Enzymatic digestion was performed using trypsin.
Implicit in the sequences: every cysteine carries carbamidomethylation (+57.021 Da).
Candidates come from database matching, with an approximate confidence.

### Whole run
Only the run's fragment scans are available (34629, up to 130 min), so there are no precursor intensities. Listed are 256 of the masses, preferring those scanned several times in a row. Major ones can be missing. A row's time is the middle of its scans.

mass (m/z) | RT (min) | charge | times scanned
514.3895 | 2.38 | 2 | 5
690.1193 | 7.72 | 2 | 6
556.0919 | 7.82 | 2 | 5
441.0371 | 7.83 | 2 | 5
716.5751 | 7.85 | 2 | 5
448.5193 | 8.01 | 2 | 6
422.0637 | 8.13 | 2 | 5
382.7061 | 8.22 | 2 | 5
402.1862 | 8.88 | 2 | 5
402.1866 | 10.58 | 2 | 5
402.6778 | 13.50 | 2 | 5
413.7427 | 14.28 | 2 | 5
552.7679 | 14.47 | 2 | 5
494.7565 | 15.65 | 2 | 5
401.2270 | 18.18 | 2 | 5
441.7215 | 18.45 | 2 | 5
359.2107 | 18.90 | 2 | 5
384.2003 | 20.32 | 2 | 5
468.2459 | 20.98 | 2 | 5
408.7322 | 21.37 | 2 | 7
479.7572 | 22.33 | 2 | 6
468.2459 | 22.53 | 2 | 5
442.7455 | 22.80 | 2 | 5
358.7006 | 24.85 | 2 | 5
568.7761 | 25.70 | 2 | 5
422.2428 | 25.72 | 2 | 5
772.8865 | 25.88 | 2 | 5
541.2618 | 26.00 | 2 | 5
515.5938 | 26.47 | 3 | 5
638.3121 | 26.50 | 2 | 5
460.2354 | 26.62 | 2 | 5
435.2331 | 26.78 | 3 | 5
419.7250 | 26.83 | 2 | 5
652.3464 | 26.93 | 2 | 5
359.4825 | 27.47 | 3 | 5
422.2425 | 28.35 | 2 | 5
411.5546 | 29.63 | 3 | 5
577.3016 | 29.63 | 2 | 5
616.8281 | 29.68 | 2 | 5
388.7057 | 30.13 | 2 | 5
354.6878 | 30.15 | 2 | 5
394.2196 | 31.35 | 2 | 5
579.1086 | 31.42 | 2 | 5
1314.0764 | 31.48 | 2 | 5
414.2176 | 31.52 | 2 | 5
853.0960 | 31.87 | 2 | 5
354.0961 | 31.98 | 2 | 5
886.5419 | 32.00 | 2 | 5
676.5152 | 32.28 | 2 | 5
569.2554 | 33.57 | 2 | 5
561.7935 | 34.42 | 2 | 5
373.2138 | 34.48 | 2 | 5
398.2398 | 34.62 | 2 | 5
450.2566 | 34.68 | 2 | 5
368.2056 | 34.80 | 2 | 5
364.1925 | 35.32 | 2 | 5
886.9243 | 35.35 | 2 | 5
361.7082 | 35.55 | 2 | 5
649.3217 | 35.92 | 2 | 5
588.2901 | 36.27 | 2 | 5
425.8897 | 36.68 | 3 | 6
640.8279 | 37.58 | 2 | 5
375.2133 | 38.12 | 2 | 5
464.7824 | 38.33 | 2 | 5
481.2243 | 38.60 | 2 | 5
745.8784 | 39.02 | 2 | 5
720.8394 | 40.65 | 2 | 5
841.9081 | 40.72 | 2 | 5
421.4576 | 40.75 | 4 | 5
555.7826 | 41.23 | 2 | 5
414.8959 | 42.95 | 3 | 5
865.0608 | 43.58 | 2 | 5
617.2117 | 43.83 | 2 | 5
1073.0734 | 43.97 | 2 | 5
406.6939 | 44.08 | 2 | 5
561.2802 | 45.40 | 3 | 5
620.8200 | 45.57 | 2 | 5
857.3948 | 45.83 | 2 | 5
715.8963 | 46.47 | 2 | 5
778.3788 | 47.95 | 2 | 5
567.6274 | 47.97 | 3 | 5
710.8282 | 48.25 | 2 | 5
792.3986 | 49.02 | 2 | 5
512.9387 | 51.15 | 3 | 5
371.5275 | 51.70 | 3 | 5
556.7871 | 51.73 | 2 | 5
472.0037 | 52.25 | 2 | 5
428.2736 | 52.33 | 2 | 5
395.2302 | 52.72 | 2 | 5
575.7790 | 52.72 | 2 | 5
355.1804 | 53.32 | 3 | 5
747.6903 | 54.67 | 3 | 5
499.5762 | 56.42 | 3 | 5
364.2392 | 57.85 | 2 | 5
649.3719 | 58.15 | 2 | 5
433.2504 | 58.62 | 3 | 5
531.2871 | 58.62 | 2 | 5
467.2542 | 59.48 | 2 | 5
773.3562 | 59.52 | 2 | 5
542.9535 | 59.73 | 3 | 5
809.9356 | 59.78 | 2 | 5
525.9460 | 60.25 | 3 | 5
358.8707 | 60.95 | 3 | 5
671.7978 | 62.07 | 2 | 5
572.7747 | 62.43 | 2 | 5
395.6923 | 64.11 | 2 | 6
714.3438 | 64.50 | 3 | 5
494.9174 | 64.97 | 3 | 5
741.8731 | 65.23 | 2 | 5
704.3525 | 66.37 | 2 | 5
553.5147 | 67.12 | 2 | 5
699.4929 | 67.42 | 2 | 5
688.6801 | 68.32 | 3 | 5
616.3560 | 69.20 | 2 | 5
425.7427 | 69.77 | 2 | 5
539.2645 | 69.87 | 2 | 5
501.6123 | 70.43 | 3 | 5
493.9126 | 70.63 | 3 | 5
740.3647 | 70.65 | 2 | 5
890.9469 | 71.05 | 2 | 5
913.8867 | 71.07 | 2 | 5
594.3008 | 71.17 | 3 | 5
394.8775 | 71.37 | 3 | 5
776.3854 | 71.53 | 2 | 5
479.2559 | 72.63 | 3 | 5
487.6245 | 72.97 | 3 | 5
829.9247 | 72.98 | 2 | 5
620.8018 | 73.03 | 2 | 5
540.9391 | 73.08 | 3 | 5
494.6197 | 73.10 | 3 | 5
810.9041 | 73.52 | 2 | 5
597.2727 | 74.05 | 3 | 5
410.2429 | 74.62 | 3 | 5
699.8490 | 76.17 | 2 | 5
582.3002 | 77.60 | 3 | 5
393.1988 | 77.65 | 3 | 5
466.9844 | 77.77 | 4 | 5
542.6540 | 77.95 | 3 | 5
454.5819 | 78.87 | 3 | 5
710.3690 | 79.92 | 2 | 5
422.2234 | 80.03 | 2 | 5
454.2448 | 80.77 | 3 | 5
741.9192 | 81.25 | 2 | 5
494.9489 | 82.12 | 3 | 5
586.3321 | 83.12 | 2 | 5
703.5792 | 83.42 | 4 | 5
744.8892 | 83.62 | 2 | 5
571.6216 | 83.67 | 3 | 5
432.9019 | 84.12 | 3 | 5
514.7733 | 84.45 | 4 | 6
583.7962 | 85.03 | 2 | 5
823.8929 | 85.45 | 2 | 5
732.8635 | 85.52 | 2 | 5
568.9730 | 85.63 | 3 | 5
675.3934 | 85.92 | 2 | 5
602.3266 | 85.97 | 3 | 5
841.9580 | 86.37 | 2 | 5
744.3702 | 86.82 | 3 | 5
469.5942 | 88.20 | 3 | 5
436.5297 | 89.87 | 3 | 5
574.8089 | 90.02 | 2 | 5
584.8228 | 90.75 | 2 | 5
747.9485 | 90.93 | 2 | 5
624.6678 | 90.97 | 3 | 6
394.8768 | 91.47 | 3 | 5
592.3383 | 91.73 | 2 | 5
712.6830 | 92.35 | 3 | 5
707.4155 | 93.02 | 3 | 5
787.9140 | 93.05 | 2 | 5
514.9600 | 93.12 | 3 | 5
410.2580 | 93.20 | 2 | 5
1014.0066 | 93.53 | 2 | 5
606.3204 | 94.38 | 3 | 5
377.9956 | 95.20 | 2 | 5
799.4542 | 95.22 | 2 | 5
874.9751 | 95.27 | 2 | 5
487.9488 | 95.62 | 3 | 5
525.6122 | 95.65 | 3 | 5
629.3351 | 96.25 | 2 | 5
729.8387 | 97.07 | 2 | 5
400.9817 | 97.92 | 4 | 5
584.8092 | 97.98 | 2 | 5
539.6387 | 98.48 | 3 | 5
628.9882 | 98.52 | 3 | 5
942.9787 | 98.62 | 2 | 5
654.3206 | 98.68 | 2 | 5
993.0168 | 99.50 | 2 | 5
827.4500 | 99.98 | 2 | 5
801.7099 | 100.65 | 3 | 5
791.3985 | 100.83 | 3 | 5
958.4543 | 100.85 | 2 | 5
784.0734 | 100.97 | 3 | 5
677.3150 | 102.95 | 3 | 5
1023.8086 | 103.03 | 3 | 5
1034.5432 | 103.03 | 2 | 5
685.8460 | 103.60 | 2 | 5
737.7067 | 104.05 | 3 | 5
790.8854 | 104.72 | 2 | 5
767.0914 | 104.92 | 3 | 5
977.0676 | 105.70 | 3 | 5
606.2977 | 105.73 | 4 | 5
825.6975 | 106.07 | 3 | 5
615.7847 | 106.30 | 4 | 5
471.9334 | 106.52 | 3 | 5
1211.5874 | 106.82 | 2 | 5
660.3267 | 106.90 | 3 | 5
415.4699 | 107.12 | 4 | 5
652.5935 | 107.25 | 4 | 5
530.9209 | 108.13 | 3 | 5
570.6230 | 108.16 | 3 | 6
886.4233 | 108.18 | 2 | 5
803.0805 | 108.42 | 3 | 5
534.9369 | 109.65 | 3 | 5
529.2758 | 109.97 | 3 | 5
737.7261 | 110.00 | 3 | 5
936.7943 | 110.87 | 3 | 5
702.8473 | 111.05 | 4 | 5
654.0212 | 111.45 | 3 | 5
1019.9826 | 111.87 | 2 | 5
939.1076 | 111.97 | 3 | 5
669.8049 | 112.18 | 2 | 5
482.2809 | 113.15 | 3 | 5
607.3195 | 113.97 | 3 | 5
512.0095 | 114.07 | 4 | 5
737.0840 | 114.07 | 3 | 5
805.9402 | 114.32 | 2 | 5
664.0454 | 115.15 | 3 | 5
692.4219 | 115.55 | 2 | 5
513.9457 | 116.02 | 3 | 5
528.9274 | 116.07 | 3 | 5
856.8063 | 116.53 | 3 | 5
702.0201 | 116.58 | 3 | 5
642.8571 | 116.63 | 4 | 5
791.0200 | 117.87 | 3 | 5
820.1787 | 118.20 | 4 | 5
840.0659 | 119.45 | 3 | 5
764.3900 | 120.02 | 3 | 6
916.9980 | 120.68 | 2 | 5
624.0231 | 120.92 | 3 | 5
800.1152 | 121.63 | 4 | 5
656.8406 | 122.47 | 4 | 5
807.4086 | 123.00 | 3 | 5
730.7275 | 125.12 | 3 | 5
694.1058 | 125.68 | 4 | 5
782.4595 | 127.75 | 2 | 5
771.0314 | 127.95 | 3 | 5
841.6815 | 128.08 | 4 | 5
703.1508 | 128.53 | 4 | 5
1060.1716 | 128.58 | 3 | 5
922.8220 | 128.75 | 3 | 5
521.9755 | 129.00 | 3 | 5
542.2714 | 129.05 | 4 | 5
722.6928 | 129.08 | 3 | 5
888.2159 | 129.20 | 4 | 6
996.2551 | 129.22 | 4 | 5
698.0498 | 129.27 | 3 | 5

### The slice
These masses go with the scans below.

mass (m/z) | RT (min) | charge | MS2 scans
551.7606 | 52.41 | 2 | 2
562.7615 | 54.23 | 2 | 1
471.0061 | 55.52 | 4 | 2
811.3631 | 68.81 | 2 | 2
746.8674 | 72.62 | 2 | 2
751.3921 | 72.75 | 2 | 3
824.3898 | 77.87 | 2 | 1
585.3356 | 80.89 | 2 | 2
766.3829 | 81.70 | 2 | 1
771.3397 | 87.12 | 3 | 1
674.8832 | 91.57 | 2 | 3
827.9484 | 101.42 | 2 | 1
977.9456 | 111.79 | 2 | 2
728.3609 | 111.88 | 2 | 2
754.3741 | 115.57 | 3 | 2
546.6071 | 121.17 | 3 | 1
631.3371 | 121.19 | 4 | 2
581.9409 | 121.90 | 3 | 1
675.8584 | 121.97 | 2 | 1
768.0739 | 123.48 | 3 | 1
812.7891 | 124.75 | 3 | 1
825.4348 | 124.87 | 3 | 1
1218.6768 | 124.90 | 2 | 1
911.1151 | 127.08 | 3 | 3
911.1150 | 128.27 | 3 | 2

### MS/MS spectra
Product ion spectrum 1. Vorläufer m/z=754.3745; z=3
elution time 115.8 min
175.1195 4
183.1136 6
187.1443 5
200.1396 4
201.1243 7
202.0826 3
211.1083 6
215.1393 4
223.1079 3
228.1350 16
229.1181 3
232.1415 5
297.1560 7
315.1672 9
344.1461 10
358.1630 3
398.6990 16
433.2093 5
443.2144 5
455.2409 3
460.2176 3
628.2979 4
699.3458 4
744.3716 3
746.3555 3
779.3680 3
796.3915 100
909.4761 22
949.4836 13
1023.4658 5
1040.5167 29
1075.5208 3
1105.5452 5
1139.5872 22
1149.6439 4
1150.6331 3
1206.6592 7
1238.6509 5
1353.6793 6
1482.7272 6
Candidates, best first:
1. INSYSTLEDVVMLPACHVGR, high, 99%
Annotation:
m/z 175.1195: y1
m/z 232.1415: y2
m/z 628.2979: y5
m/z 796.3915: y7
m/z 398.6990: y7++
m/z 909.4761: y8
m/z 455.2409: y8++
m/z 1040.5167: y9
m/z 1139.5872: y10
m/z 1238.6509: y11
m/z 1353.6793: y12
m/z 1482.7272: y13
m/z 228.1350: b2
m/z 315.1672: b3
m/z 1023.4658: b9
m/z 779.3680: y7-NH3
m/z 211.1083: b2-NH3
m/z 297.1560: b3-H2O
m/z 460.2176: b4-H2O
m/z 200.1396: a2
m/z 187.1443: int(TL-CO)
m/z 202.0826: int(NS)
m/z 215.1393: int(TL)
m/z 344.1461: int(EDV)
m/z 358.1630: int(LED)
m/z 443.2144: int(EDVV)

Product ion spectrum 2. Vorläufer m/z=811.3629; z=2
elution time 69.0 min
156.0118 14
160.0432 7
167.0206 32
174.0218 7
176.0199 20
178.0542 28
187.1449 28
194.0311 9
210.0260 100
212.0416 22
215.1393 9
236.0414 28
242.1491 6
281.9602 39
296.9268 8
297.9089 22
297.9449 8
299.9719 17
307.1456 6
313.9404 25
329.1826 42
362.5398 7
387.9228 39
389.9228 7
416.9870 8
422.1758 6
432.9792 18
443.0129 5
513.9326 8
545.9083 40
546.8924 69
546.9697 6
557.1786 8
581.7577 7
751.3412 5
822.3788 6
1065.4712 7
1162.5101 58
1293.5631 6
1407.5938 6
Candidates, best first:
1. TINMPNEATVEDCK, high, 99%
Annotation:
m/z 307.1456: y2
m/z 422.1758: y3
m/z 751.3412: y6
m/z 822.3788: y7
m/z 1065.4712: y9
m/z 1162.5101: y10
m/z 581.7577: y10++
m/z 1293.5631: y11
m/z 1407.5938: y12
m/z 215.1393: b2
m/z 329.1826: b3
m/z 187.1449: a2

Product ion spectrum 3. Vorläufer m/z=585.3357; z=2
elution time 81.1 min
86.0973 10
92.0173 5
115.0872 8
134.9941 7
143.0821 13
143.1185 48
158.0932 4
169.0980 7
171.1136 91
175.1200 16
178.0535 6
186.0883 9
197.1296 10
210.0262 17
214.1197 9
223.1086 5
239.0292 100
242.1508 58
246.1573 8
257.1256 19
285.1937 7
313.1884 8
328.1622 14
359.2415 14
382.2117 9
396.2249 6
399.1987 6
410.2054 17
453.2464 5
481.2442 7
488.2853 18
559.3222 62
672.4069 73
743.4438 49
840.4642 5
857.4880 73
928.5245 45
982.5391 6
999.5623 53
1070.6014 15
Candidates, best first:
1. VAAANALAELAR, high, 99%
Annotation:
m/z 175.1200: y1
m/z 246.1573: y2
m/z 359.2415: y3
m/z 488.2853: y4
m/z 559.3222: y5
m/z 672.4069: y6
m/z 743.4438: y7
m/z 857.4880: y8
m/z 928.5245: y9
m/z 999.5623: y10
m/z 1070.6014: y11
m/z 171.1136: b2
m/z 242.1508: b3
m/z 313.1884: b4
m/z 158.0932: y1-NH3
m/z 840.4642: y8-NH3
m/z 982.5391: y10-NH3
m/z 410.2054: b5-NH3
m/z 481.2442: b6-NH3
m/z 143.1185: a2
m/z 285.1937: a4
m/z 115.0872: int(AA-CO)
m/z 143.0821: int(AA)
m/z 186.0883: int(AN)
m/z 214.1197: int(AAA)
m/z 257.1256: int(AAN)
m/z 328.1622: int(AAAN)
m/z 86.0973: Imm-L/I

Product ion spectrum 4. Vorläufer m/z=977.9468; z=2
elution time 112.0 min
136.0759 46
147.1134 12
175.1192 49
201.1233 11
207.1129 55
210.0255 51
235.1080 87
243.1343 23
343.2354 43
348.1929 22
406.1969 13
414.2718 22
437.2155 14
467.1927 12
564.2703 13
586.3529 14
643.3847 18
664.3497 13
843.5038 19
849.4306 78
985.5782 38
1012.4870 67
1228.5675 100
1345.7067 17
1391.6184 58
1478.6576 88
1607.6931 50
Candidates, best first:
1. AYLESYSEYGQNLFDR, high, 99%
Annotation:
m/z 175.1192: y1
m/z 437.2155: y3
m/z 664.3497: y5
m/z 849.4306: y7
m/z 1012.4870: y8
m/z 1228.5675: y10
m/z 1391.6184: y11
m/z 1478.6576: y12
m/z 1607.6931: y13
m/z 235.1080: b2
m/z 348.1929: b3
m/z 564.2703: b5
m/z 207.1129: a2
m/z 243.1343: int(LE)
m/z 406.1969: int(YLE)
m/z 136.0759: Imm-Y

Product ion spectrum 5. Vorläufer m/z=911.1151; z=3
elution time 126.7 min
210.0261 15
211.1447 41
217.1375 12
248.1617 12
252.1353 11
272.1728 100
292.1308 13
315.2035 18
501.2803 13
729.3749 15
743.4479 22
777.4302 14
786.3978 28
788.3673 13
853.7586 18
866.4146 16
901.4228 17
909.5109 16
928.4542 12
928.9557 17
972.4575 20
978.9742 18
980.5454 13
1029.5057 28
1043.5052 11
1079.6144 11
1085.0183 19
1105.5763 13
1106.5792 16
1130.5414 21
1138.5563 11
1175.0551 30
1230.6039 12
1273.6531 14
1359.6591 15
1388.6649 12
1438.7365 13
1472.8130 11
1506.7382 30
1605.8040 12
Candidates, best first:
1. ATPIYQTTSYVFDDADHAASLFGLK, fairly high, 90%
Annotation:
m/z 1359.6591: y13
m/z 1506.7382: y14
m/z 1605.8040: y15
m/z 928.4542: y17++
m/z 978.9742: y18++
m/z 1029.5057: y19++
m/z 1175.0551: y21++
m/z 853.7586: y23+++
m/z 1085.0183: y20-NH3++
m/z 252.1353: b3-H2O
m/z 928.9557: y17++ 13C

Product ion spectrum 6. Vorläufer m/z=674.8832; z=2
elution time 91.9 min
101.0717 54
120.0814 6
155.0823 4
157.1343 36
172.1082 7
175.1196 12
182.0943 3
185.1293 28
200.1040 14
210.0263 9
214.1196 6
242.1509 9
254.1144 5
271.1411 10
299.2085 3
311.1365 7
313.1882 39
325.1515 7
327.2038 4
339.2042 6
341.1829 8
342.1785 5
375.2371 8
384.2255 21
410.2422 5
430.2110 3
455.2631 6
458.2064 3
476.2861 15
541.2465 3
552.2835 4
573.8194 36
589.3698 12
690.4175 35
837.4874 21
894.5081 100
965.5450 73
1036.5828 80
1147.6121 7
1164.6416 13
Candidates, best first:
1. ALQAAGFTITSIR, high, 99%
Annotation:
m/z 175.1196: y1
m/z 375.2371: y3
m/z 476.2861: y4
m/z 589.3698: y5
m/z 690.4175: y6
m/z 837.4874: y7
m/z 894.5081: y8
m/z 965.5450: y9
m/z 1036.5828: y10
m/z 1164.6416: y11
m/z 185.1293: b2
m/z 313.1882: b3
m/z 384.2255: b4
m/z 455.2631: b5
m/z 410.2422: y7-H2O++
m/z 1147.6121: y11-NH3
m/z 573.8194: y11-H2O++
m/z 157.1343: a2
m/z 172.1082: int(QA-CO)
m/z 200.1040: int(QA)
m/z 242.1509: int(LQ)
m/z 271.1411: int(QAA)
m/z 101.0717: Imm-Q
m/z 120.0814: Imm-F

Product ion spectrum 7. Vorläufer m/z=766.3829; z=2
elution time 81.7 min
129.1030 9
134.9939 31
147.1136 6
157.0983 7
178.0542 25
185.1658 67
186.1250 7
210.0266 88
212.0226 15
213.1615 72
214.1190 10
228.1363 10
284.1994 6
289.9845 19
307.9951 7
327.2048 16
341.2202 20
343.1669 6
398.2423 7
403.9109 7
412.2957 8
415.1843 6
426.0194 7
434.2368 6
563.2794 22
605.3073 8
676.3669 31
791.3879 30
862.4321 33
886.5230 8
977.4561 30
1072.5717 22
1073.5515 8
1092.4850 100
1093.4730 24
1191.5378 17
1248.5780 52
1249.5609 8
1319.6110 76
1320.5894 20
Candidates, best first:
1. VLAGVDDADIESATR, high, 99%
Annotation:
m/z 434.2368: y4
m/z 563.2794: y5
m/z 676.3669: y6
m/z 791.3879: y7
m/z 862.4321: y8
m/z 977.4561: y9
m/z 1092.4850: y10
m/z 1191.5378: y11
m/z 1248.5780: y12
m/z 1319.6110: y13
m/z 213.1615: b2
m/z 284.1994: b3
m/z 341.2202: b4
m/z 185.1658: a2
m/z 129.1030: int(GV-CO)
m/z 157.0983: int(GV)
m/z 228.1363: int(AGV)
m/z 415.1843: int(DADI)

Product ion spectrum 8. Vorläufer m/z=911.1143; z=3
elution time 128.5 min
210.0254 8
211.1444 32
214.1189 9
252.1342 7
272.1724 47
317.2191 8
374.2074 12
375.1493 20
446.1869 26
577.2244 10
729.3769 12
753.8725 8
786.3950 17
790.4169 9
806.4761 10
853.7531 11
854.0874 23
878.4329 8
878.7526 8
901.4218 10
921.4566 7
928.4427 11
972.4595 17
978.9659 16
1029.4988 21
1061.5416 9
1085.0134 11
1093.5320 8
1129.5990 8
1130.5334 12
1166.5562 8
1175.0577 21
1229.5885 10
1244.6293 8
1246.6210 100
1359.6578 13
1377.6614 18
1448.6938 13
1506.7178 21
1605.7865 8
The same precursor as scan 5, but 2 min later. Shared peaks include that scan's y13, y14, y15, y17++, y18++, y19++, y21++ and y23+++.
Candidates, best first:
1. ATPIYQTTSYVFDDADHAASLFGLK, high, 99%
Annotation:
m/z 317.2191: y3
m/z 806.4761: y8
m/z 1129.5990: y11
m/z 1244.6293: y12
m/z 1359.6578: y13
m/z 1506.7178: y14
m/z 753.8725: y14++
m/z 1605.7865: y15
m/z 928.4427: y17++
m/z 978.9659: y18++
m/z 1029.4988: y19++
m/z 1093.5320: y20++
m/z 1175.0577: y21++
m/z 853.7531: y23+++
m/z 1085.0134: y20-NH3++
m/z 1166.5562: y21-NH3++
m/z 252.1342: b3-H2O
m/z 374.2074: int(PIY)
m/z 854.0874: y23+++ 13C

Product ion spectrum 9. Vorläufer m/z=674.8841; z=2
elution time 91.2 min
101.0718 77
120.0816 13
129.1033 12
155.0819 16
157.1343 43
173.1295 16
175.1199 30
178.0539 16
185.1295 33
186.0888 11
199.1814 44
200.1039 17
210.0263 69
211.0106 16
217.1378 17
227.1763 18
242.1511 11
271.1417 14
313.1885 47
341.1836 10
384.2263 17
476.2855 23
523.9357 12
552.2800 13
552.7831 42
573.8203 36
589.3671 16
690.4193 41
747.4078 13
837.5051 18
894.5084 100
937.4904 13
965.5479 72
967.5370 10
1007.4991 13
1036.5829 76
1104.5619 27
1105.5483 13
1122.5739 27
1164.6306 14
The same precursor as scan 6. Recurring here: that scan's b4, y1, y4, y5, y6, y8, y9 and y10.
Candidates, best first:
1. ALQAAGFTITSIR, high, 99%
Annotation:
m/z 175.1199: y1
m/z 476.2855: y4
m/z 589.3671: y5
m/z 690.4193: y6
m/z 894.5084: y8
m/z 965.5479: y9
m/z 1036.5829: y10
m/z 185.1295: b2
m/z 313.1885: b3
m/z 384.2263: b4
m/z 573.8203: y11-H2O++
m/z 157.1343: a2
m/z 200.1039: int(QA)
m/z 242.1511: int(LQ)
m/z 271.1417: int(QAA)
m/z 101.0718: Imm-Q
m/z 120.0816: Imm-F

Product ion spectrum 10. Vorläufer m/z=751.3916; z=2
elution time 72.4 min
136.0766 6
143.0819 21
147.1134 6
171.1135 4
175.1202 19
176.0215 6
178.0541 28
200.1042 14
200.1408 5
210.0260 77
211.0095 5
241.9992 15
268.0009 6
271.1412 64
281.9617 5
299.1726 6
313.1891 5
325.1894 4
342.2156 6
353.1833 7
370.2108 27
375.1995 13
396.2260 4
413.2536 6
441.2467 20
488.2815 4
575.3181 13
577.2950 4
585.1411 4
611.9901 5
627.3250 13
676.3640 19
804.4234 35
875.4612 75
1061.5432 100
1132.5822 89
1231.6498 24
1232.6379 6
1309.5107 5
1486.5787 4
Candidates, best first:
1. AAQVAWAQTSIAER, high, 99%
Annotation:
m/z 175.1202: y1
m/z 375.1995: y3
m/z 488.2815: y4
m/z 575.3181: y5
m/z 676.3640: y6
m/z 804.4234: y7
m/z 875.4612: y8
m/z 1061.5432: y9
m/z 1132.5822: y10
m/z 1231.6498: y11
m/z 143.0819: b2
m/z 271.1412: b3
m/z 370.2108: b4
m/z 441.2467: b5
m/z 627.3250: b6
m/z 353.1833: b4-NH3
m/z 342.2156: a4
m/z 413.2536: a5
m/z 171.1135: int(VA)
m/z 200.1042: int(AQ)
m/z 299.1726: int(AQV)

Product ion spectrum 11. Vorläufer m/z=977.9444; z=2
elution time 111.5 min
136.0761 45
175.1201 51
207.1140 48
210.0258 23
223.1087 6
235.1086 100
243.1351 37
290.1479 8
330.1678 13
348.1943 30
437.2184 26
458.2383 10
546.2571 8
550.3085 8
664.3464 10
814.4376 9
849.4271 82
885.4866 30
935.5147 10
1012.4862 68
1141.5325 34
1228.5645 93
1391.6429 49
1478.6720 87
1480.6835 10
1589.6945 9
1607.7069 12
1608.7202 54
Same precursor as scan 4 and at about the same time. The peaks in common include scan 4's y3, y5, y7, y8, y10, y11, y12 and y13.
Candidates, best first:
1. AYLESYSEYGQNLFDR, high, 99%
Annotation:
m/z 175.1201: y1
m/z 290.1479: y2
m/z 437.2184: y3
m/z 550.3085: y4
m/z 664.3464: y5
m/z 849.4271: y7
m/z 1012.4862: y8
m/z 1141.5325: y9
m/z 1228.5645: y10
m/z 1391.6429: y11
m/z 1478.6720: y12
m/z 1607.7069: y13
m/z 235.1086: b2
m/z 348.1943: b3
m/z 1589.6945: y13-H2O
m/z 546.2571: b5-H2O
m/z 207.1140: a2
m/z 243.1351: int(LE)
m/z 330.1678: int(LES)
m/z 136.0761: Imm-Y

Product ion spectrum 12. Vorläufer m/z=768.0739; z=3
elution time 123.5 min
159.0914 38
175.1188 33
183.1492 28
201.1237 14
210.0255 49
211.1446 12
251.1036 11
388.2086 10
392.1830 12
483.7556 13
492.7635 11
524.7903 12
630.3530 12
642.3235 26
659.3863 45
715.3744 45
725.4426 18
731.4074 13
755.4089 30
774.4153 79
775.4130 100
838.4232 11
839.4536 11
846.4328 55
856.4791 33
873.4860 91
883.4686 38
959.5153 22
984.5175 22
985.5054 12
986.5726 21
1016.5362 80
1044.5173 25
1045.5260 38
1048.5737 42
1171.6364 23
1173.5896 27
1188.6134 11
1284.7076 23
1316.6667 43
Candidates, best first:
1. RLDEQLQTFGQIVDASGLVGR, low, 50%
2. RLDEQLQTFGQIVDASGIVGR, low, 50%
Annotation, taking the likeliest candidate:
m/z 175.1188: y1
m/z 659.3863: y7
m/z 774.4153: y8
m/z 873.4860: y9
m/z 986.5726: y10
m/z 1171.6364: y12
m/z 959.5153: y18++
m/z 642.3235: b5
m/z 755.4089: b6
m/z 883.4686: b7
m/z 984.5175: b8
m/z 492.7635: b8++
m/z 1188.6134: b10
m/z 1316.6667: b11
m/z 715.3744: b12++
m/z 483.7556: b8-H2O++

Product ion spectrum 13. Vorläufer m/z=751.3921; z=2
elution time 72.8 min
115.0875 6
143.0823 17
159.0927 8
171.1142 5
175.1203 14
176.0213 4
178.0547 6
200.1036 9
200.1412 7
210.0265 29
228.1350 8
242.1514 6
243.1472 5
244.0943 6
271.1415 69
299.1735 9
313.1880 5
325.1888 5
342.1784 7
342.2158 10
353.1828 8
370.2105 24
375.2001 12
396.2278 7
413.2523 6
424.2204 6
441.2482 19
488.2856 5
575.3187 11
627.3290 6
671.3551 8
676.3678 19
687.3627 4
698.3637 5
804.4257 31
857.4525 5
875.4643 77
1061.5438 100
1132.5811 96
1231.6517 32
The same precursor as scan 10 and at about the same time. Shared peaks include that scan's y4, y5, y6, y7, y8, y9, y10 and y11.
Candidates, best first:
1. AAQVAWAQTSIAER, high, 99%
Annotation:
m/z 175.1203: y1
m/z 375.2001: y3
m/z 488.2856: y4
m/z 575.3187: y5
m/z 676.3678: y6
m/z 804.4257: y7
m/z 875.4643: y8
m/z 1061.5438: y9
m/z 1132.5811: y10
m/z 1231.6517: y11
m/z 143.0823: b2
m/z 271.1415: b3
m/z 370.2105: b4
m/z 441.2482: b5
m/z 627.3290: b6
m/z 698.3637: b7
m/z 857.4525: y8-H2O
m/z 671.3551: y12-H2O++
m/z 353.1828: b4-NH3
m/z 424.2204: b5-NH3
m/z 115.0875: a2
m/z 243.1472: a3
m/z 342.2158: a4
m/z 413.2523: a5
m/z 171.1142: int(VA)
m/z 200.1036: int(AQ)
m/z 200.1412: int(QV-CO)
m/z 228.1350: int(QV)
m/z 299.1735: int(AQV)
m/z 159.0927: Imm-W

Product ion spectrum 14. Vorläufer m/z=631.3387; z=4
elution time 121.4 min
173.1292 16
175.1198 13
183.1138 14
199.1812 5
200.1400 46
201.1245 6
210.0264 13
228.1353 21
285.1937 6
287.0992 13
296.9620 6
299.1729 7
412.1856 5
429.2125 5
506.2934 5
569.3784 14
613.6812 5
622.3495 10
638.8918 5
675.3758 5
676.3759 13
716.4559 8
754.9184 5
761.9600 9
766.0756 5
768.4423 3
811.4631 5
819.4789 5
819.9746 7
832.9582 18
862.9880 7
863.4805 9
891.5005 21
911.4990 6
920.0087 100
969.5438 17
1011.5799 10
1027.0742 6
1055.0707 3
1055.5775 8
Candidates, best first:
1. NLAN[+0.9840]GNVGGSDFVRPGHIFPLIAR, low, 50%
2. NLANGN[+0.9840]VGGSDFVRPGHIFPLIAR, very low, 35%
Annotation, taking the likeliest candidate:
m/z 175.1198: y1
m/z 569.3784: y5
m/z 285.1937: y5++
m/z 716.4559: y6
m/z 638.8918: y11++
m/z 761.9600: y13++
m/z 819.4789: y14++
m/z 862.9880: y15++
m/z 891.5005: y16++
m/z 920.0087: y17++
m/z 613.6812: y17+++
m/z 969.5438: y18++
m/z 1055.0707: y20++
m/z 228.1353: b2
m/z 299.1729: b3
m/z 911.4990: y17-NH3++
m/z 200.1400: a2
m/z 287.0992: int(N[+0.9840]GN)
m/z 819.9746: y14++ 13C

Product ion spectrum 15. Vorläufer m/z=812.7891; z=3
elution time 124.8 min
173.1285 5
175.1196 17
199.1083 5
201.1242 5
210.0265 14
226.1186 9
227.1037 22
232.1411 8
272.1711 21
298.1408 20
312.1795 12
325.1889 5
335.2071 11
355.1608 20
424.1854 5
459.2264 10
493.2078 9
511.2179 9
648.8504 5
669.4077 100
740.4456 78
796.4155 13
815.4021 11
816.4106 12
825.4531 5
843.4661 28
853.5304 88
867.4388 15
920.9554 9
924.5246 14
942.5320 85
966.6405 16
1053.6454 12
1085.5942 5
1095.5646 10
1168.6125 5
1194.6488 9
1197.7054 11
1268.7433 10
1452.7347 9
Candidates, best first:
1. TPFVDLGLVPEAGSSLLAPQVLGR, fairly high, 90%
Annotation:
m/z 175.1196: y1
m/z 232.1411: y2
m/z 669.4077: y6
m/z 335.2071: y6++
m/z 740.4456: y7
m/z 853.5304: y8
m/z 1053.6454: y10
m/z 1197.7054: y12
m/z 1268.7433: y13
m/z 199.1083: b2
m/z 843.4661: b8
m/z 942.5320: b9
m/z 825.4531: b8-H2O
m/z 924.5246: b9-H2O
m/z 1452.7347: b15-H2O
m/z 173.1285: int(SL-CO)
m/z 201.1242: int(SL)
m/z 226.1186: int(PQ)
m/z 227.1037: int(PE)
m/z 298.1408: int(PEA)
m/z 325.1889: int(PQV)
m/z 355.1608: int(PEAG)
m/z 459.2264: int(PFVD)

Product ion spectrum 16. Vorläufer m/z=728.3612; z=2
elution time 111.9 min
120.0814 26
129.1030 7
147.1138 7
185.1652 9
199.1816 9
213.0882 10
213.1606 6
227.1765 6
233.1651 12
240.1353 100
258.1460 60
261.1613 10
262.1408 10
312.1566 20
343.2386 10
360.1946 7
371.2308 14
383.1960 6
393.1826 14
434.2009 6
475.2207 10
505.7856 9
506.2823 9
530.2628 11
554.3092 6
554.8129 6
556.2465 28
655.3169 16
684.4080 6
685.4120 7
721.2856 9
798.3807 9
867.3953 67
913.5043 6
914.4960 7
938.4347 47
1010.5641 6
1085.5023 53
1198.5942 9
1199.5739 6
Candidates, best first:
1. GSLLFAPDVYMDK, high, 99%
Annotation:
m/z 147.1138: y1
m/z 262.1408: y2
m/z 393.1826: y3
m/z 556.2465: y4
m/z 655.3169: y5
m/z 867.3953: y7
m/z 434.2009: y7++
m/z 938.4347: y8
m/z 1085.5023: y9
m/z 1198.5942: y10
m/z 258.1460: b3
m/z 371.2308: b4
m/z 129.1030: y1-H2O
m/z 240.1353: b3-H2O
m/z 343.2386: a4
m/z 199.1816: int(LL-CO)
m/z 213.0882: int(PD)
m/z 227.1765: int(LL)
m/z 233.1651: int(LF-CO)
m/z 261.1613: int(LF)
m/z 312.1566: int(PDV)
m/z 383.1960: int(APDV)
m/z 475.2207: int(PDVY)
m/z 721.2856: int(PDVYMD)
m/z 120.0814: Imm-F

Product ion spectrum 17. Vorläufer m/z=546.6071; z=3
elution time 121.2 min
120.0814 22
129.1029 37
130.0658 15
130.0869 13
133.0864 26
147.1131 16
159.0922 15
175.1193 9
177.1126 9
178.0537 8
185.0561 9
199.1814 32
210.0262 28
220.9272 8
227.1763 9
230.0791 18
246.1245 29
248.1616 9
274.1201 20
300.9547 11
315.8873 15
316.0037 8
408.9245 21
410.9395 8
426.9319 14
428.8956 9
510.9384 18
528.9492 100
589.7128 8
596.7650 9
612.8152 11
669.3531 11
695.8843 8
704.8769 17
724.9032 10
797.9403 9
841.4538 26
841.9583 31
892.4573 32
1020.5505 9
Candidates, best first:
1. DNAIVDALDLNVVTK, carrying a calcium ion in place of two protons (+37.947 Da) at an undetermined site, low, 40%
Annotation:
m/z 147.1131: y1
m/z 248.1616: y2
m/z 612.8152: y11++
m/z 669.3531: y12++
m/z 704.8769: y13++
m/z 230.0791: b2
m/z 129.1029: y1-H2O
m/z 130.0869: y1-NH3

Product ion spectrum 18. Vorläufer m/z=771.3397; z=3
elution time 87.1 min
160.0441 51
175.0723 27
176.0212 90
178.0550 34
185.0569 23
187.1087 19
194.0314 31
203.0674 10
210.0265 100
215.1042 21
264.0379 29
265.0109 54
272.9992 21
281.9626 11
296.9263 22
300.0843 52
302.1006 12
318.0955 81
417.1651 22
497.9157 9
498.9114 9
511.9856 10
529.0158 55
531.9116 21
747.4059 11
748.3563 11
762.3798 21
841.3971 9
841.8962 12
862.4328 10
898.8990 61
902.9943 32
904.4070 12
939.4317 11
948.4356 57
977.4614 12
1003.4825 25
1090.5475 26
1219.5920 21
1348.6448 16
Candidates, best first:
1. DSDVVDADFEEIDDNDDKKK, high, 99%
Annotation:
m/z 747.4059: y6
m/z 862.4328: y7
m/z 977.4614: y8
m/z 1090.5475: y9
m/z 1219.5920: y10
m/z 1348.6448: y11
m/z 748.3563: y12++
m/z 898.8990: y15++
m/z 948.4356: y16++
m/z 203.0674: b2
m/z 318.0955: b3
m/z 417.1651: b4
m/z 939.4317: y16-H2O++
m/z 185.0569: b2-H2O
m/z 300.0843: b3-H2O
m/z 175.0723: a2
m/z 302.1006: int(DAD)

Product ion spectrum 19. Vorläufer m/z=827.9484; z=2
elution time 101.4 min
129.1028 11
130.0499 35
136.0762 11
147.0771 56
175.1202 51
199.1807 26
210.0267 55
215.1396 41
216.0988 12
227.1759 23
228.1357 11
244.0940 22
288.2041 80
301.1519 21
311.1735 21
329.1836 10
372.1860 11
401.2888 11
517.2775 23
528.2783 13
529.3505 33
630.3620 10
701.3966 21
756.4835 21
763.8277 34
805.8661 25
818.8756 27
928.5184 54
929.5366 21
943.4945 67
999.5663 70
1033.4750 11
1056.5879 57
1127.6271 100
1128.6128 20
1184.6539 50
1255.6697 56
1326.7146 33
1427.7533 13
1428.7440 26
Candidates, best first:
1. AGVTAQALNQAINDIR, high, 99%
Annotation:
m/z 175.1202: y1
m/z 288.2041: y2
m/z 517.2775: y4
m/z 630.3620: y5
m/z 701.3966: y6
m/z 943.4945: y8
m/z 1056.5879: y9
m/z 1127.6271: y10
m/z 1255.6697: y11
m/z 1326.7146: y12
m/z 1427.7533: y13
m/z 228.1357: b3
m/z 329.1836: b4
m/z 528.2783: b6
m/z 311.1735: b4-H2O
m/z 301.1519: int(TAQ)

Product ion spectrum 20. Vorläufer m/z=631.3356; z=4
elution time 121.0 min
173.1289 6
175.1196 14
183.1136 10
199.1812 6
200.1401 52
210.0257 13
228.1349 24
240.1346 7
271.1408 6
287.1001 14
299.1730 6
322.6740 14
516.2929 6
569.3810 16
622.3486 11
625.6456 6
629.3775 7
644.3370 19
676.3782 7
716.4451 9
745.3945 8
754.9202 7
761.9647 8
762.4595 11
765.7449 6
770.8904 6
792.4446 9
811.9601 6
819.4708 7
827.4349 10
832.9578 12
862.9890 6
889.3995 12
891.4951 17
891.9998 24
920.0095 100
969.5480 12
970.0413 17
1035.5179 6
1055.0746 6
Candidates, best first:
1. NLAN[+0.9840]GNVGGSDFVRPGHIFPLIAR, fairly high, 85%
Annotation:
m/z 175.1196: y1
m/z 569.3810: y5
m/z 716.4451: y6
m/z 761.9647: y13++
m/z 819.4708: y14++
m/z 862.9890: y15++
m/z 891.4951: y16++
m/z 920.0095: y17++
m/z 969.5480: y18++
m/z 1055.0746: y20++
m/z 765.7449: y22+++
m/z 228.1349: b2
m/z 299.1730: b3
m/z 200.1401: a2
m/z 271.1408: int(GNV)
m/z 287.1001: int(N[+0.9840]GN)
m/z 762.4595: y13++ 13C
m/z 891.9998: y16++ 13C
m/z 970.0413: y18++ 13C

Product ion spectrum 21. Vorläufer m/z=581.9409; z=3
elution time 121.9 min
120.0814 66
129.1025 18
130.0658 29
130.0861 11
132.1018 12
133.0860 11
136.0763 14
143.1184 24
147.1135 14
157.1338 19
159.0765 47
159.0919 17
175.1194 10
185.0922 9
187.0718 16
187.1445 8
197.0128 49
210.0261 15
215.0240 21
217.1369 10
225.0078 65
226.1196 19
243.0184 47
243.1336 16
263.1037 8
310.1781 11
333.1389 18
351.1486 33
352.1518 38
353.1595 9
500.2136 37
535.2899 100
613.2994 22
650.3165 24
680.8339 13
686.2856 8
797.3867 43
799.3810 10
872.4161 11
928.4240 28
Candidates, best first: no confident match

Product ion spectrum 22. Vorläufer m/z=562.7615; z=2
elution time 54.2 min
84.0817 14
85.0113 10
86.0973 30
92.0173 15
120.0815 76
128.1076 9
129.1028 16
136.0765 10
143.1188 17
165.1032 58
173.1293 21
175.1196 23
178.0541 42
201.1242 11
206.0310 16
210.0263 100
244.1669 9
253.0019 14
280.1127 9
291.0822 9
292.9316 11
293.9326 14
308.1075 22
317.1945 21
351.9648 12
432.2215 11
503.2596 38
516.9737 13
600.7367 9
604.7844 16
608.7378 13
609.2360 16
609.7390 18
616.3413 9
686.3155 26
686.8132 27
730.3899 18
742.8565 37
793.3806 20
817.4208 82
Candidates, best first:
1. FCSNIADAAR, high, 99%
Annotation:
m/z 175.1196: y1
m/z 317.1945: y3
m/z 432.2215: y4
m/z 503.2596: y5
m/z 616.3413: y6
m/z 730.3899: y7
m/z 817.4208: y8
m/z 308.1075: b2
m/z 280.1127: a2
m/z 86.0973: Imm-L/I
m/z 120.0815: Imm-F

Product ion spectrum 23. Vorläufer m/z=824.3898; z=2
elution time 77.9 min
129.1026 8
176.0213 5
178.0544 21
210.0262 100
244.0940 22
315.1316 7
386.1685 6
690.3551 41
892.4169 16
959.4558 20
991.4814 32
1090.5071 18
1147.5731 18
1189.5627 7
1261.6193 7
Candidates, best first:
1. GDAAANGVVSDPDSMIK as its M+1 isotope, fairly high, 90%
Annotation:
m/z 690.3551: y6
m/z 892.4169: y8
m/z 991.4814: y9
m/z 1147.5731: y11
m/z 1261.6193: y12
m/z 244.0940: b3
m/z 315.1316: b4
m/z 386.1685: b5
m/z 129.1026: y1-H2O

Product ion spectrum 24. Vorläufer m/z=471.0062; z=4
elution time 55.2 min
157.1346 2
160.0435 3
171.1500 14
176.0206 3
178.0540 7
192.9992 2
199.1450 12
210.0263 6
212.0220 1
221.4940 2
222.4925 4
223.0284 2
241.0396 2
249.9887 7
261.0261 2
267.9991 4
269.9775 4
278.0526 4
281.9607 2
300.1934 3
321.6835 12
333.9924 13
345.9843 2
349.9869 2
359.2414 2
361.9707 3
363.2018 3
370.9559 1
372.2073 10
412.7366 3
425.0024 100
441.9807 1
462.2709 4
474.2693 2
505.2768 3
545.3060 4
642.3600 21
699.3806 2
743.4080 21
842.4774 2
Candidates, best first: no confident match

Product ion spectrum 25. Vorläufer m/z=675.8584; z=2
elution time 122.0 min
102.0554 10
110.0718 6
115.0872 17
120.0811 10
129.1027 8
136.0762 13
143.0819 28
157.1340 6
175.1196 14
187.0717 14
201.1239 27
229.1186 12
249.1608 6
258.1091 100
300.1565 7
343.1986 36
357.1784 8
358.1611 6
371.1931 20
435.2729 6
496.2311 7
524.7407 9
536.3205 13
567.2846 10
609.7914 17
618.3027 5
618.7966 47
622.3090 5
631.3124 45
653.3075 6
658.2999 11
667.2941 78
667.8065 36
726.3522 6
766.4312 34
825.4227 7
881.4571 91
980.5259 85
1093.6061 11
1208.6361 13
Candidates, best first:
1. AADIVDVMTFLR, high, 99%
Annotation:
m/z 175.1196: y1
m/z 435.2729: y3
m/z 536.3205: y4
m/z 766.4312: y6
m/z 881.4571: y7
m/z 980.5259: y8
m/z 1093.6061: y9
m/z 1208.6361: y10
m/z 143.0819: b2
m/z 258.1091: b3
m/z 371.1931: b4
m/z 567.2846: b6-H2O
m/z 115.0872: a2
m/z 343.1986: a4
m/z 187.0717: int(AD)
m/z 201.1239: int(DI-CO)
m/z 229.1186: int(DI)
m/z 300.1565: int(ADI)
m/z 120.0811: Imm-F

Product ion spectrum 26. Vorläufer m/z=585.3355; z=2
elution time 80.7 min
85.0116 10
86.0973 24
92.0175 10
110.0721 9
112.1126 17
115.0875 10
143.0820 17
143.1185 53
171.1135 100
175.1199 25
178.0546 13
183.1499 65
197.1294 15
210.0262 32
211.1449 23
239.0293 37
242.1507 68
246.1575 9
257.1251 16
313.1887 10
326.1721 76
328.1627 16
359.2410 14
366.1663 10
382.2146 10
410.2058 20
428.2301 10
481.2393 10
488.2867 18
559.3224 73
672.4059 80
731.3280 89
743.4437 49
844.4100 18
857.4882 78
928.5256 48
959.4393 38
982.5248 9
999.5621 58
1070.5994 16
Same precursor as scan 3 and at about the same time. Recurring here: scan 3's y4, y5, y6, y7, y8, y9, y10 and y11.
Candidates, best first:
1. VAAANALAELAR, high, 99%
Annotation:
m/z 175.1199: y1
m/z 246.1575: y2
m/z 359.2410: y3
m/z 488.2867: y4
m/z 559.3224: y5
m/z 672.4059: y6
m/z 743.4437: y7
m/z 857.4882: y8
m/z 928.5256: y9
m/z 999.5621: y10
m/z 1070.5994: y11
m/z 171.1135: b2
m/z 242.1507: b3
m/z 313.1887: b4
m/z 410.2058: b5-NH3
m/z 481.2393: b6-NH3
m/z 143.1185: a2
m/z 115.0875: int(AA-CO)
m/z 143.0820: int(AA)
m/z 257.1251: int(AAN)
m/z 328.1627: int(AAAN)
m/z 86.0973: Imm-L/I

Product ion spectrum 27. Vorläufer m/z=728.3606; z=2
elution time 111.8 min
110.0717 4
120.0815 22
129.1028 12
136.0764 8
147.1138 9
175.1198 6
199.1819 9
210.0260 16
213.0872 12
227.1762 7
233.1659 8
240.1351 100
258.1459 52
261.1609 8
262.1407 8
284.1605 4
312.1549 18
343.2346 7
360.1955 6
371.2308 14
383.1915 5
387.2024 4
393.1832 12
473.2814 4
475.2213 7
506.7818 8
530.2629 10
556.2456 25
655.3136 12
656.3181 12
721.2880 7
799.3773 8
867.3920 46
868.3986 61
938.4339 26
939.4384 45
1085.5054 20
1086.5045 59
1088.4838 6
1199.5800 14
Same precursor as scan 16 and at about the same time. Recurring here: scan 16's y1, y2, y3, y4, y5, y7, y8 and y9.
Candidates, best first:
1. GSLLFAPDVYMDK, high, 99%
Annotation:
m/z 147.1138: y1
m/z 262.1407: y2
m/z 393.1832: y3
m/z 556.2456: y4
m/z 655.3136: y5
m/z 867.3920: y7
m/z 938.4339: y8
m/z 1085.5054: y9
m/z 258.1459: b3
m/z 371.2308: b4
m/z 129.1028: y1-H2O
m/z 240.1351: b3-H2O
m/z 343.2346: a4
m/z 199.1819: int(LL-CO)
m/z 213.0872: int(PD)
m/z 227.1762: int(LL)
m/z 233.1659: int(LF-CO)
m/z 261.1609: int(LF)
m/z 312.1549: int(PDV)
m/z 383.1915: int(APDV)
m/z 475.2213: int(PDVY)
m/z 721.2880: int(PDVYMD)
m/z 120.0815: Imm-F
m/z 136.0764: Imm-Y

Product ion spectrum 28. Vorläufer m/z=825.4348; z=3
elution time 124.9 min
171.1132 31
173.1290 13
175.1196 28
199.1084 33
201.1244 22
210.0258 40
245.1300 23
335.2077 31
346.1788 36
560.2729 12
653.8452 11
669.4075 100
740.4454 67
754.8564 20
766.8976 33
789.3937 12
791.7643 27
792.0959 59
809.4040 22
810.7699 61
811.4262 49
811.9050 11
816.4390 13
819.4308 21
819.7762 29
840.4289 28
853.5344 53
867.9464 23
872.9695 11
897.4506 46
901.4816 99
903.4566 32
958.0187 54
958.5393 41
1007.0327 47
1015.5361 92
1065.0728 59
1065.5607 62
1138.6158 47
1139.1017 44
Compared with scan 15, the neutral mass is about 37.94 Da heavier. The peaks in common include that scan's b2, y1, y6, y6++, y7 and y8.
Candidates, best first:
1. TPFVDLGLVPEAGSSLLAPQVLGR + a calcium ion in place of two protons (+37.947 Da) (site open), fairly high, 90%
Annotation:
m/z 175.1196: y1
m/z 669.4075: y6
m/z 335.2077: y6++
m/z 740.4454: y7
m/z 853.5344: y8
m/z 766.8976: y15++
m/z 816.4390: y16++
m/z 872.9695: y17++
m/z 901.4816: y18++
m/z 958.0187: y19++
m/z 1015.5361: y20++
m/z 1065.0728: y21++
m/z 1138.6158: y22++
m/z 199.1084: b2
m/z 346.1788: b3
m/z 560.2729: b5
m/z 1007.0327: y20-NH3++
m/z 171.1132: a2
m/z 819.4308: prec-H2O+++
m/z 819.7762: prec-NH3+++
m/z 173.1290: int(SL-CO)
m/z 201.1244: int(SL)
m/z 245.1300: int(PF)

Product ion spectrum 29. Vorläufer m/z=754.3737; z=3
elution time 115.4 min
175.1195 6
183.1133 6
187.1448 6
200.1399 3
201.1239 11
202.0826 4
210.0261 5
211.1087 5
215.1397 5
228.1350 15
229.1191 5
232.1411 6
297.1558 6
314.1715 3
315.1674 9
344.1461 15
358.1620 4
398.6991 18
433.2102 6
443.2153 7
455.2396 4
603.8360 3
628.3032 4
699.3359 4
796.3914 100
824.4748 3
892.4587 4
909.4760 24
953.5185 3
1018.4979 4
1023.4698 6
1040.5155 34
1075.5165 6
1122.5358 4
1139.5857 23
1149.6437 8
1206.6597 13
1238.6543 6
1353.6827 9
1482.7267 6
Same precursor as scan 1 and at about the same time. Recurring here: that scan's y7++, y8, y8++, y9, y10, y11, y12 and y13.
Candidates, best first:
1. INSYSTLEDVVMLPACHVGR, high, 99%
Annotation:
m/z 175.1195: y1
m/z 232.1411: y2
m/z 628.3032: y5
m/z 699.3359: y6
m/z 796.3914: y7
m/z 398.6991: y7++
m/z 909.4760: y8
m/z 455.2396: y8++
m/z 1040.5155: y9
m/z 1139.5857: y10
m/z 1238.6543: y11
m/z 1353.6827: y12
m/z 1482.7267: y13
m/z 228.1350: b2
m/z 315.1674: b3
m/z 1023.4698: b9
m/z 1122.5358: b10
m/z 211.1087: b2-NH3
m/z 297.1558: b3-H2O
m/z 200.1399: a2
m/z 187.1448: int(TL-CO)
m/z 202.0826: int(NS)
m/z 215.1397: int(TL)
m/z 314.1715: int(DVV)
m/z 344.1461: int(EDV)
m/z 358.1620: int(LED)
m/z 443.2153: int(EDVV)

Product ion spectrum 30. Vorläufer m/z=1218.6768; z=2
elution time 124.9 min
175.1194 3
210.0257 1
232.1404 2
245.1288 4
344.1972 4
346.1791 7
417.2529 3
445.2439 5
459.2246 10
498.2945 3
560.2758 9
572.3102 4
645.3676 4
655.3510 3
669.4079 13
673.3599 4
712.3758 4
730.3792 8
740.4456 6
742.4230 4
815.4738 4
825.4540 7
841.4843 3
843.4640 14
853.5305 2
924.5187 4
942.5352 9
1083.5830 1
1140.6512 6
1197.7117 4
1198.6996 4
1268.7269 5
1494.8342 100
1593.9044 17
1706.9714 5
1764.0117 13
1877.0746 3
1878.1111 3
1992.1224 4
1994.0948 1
The same neutral mass as scan 15, at another charge and at about the same time. Shared peaks include scan 15's b9, y1, y2, y6, y7, y8, y12 and y13.
Candidates, best first:
1. TPFVDLGLVPEAGSSLLAPQVLGR, high, 99%
Annotation:
m/z 175.1194: y1
m/z 232.1404: y2
m/z 669.4079: y6
m/z 740.4456: y7
m/z 853.5305: y8
m/z 1197.7117: y12
m/z 1268.7269: y13
m/z 1494.8342: y15
m/z 1593.9044: y16
m/z 1706.9714: y17
m/z 1764.0117: y18
m/z 1877.0746: y19
m/z 1992.1224: y20
m/z 346.1791: b3
m/z 445.2439: b4
m/z 560.2758: b5
m/z 673.3599: b6
m/z 730.3792: b7
m/z 843.4640: b8
m/z 942.5352: b9
m/z 655.3510: b6-H2O
m/z 712.3758: b7-H2O
m/z 825.4540: b8-H2O
m/z 924.5187: b9-H2O
m/z 417.2529: a4
m/z 645.3676: a6
m/z 815.4738: a8
m/z 245.1288: int(PF)
m/z 344.1972: int(PFV)
m/z 459.2246: int(PFVD)
m/z 572.3102: int(PFVDL)

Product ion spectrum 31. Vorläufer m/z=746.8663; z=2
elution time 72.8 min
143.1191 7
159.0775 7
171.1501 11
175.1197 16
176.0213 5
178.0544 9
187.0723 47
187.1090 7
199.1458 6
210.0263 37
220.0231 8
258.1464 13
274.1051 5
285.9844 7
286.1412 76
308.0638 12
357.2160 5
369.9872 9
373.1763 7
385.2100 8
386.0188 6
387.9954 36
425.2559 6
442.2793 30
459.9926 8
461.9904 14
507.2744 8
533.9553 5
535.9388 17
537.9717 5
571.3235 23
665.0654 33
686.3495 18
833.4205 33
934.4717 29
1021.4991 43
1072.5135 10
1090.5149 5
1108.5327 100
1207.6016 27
Candidates, best first:
1. GEVVSSTFDEPAVR, high, 99%
Annotation:
m/z 175.1197: y1
m/z 442.2793: y4
m/z 571.3235: y5
m/z 686.3495: y6
m/z 833.4205: y7
m/z 934.4717: y8
m/z 1021.4991: y9
m/z 1108.5327: y10
m/z 1207.6016: y11
m/z 187.0723: b2
m/z 286.1412: b3
m/z 385.2100: b4
m/z 425.2559: y4-NH3
m/z 1090.5149: y10-H2O
m/z 159.0775: a2
m/z 258.1464: a3
m/z 357.2160: a4
m/z 171.1501: int(VV-CO)
m/z 187.1090: int(VS)
m/z 199.1458: int(VV)

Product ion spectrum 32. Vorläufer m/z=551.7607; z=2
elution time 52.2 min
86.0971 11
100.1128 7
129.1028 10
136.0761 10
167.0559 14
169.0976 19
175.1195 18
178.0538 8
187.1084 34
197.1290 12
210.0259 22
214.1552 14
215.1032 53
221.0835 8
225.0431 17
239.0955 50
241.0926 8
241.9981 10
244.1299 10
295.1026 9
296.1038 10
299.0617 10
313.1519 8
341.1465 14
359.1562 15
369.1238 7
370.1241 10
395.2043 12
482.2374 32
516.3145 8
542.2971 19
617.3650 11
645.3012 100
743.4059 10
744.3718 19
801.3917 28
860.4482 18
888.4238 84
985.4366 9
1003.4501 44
Candidates, best first:
1. VDSGVYSGYR, high, 99%
Annotation:
m/z 175.1195: y1
m/z 395.2043: y3
m/z 482.2374: y4
m/z 645.3012: y5
m/z 744.3718: y6
m/z 801.3917: y7
m/z 888.4238: y8
m/z 1003.4501: y9
m/z 215.1032: b2
m/z 359.1562: b4
m/z 985.4366: y9-H2O
m/z 341.1465: b4-H2O
m/z 187.1084: a2
m/z 244.1299: int(SGV)
m/z 136.0761: Imm-Y

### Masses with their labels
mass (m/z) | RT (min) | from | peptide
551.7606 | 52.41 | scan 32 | VDSGVYSGYR
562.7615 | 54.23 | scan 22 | FCSNIADAAR
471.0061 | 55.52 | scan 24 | no label
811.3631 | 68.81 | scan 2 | TINMPNEATVEDCK
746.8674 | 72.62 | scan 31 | GEVVSSTFDEPAVR
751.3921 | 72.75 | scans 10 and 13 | AAQVAWAQTSIAER
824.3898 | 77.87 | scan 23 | GDAAANGVVSDPDSMIK as its M+1 isotope
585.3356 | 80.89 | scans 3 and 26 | VAAANALAELAR
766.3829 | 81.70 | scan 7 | VLAGVDDADIESATR
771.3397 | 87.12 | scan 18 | DSDVVDADFEEIDDNDDKKK
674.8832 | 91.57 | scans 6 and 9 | ALQAAGFTITSIR
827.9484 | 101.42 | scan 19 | AGVTAQALNQAINDIR
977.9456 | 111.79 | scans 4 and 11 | AYLESYSEYGQNLFDR
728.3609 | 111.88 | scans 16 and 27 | GSLLFAPDVYMDK
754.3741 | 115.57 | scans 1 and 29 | INSYSTLEDVVMLPACHVGR
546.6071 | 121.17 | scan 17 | DNAIVDALDLNVVTK, carrying a calcium ion in place of two protons (+37.947 Da) at an undetermined site (only a guess)
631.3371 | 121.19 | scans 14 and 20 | NLAN[+0.9840]GNVGGSDFVRPGHIFPLIAR
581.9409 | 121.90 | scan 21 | no label
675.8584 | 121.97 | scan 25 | AADIVDVMTFLR
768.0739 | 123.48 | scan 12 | RLDEQLQTFGQIVDASGLVGR (I or L uncertain)
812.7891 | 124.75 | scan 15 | TPFVDLGLVPEAGSSLLAPQVLGR
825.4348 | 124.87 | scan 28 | TPFVDLGLVPEAGSSLLAPQVLGR plus a calcium ion in place of two protons (+37.947 Da), site not determined
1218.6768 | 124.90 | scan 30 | TPFVDLGLVPEAGSSLLAPQVLGR
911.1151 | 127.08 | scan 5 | ATPIYQTTSYVFDDADHAASLFGLK
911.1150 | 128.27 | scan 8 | ATPIYQTTSYVFDDADHAASLFGLK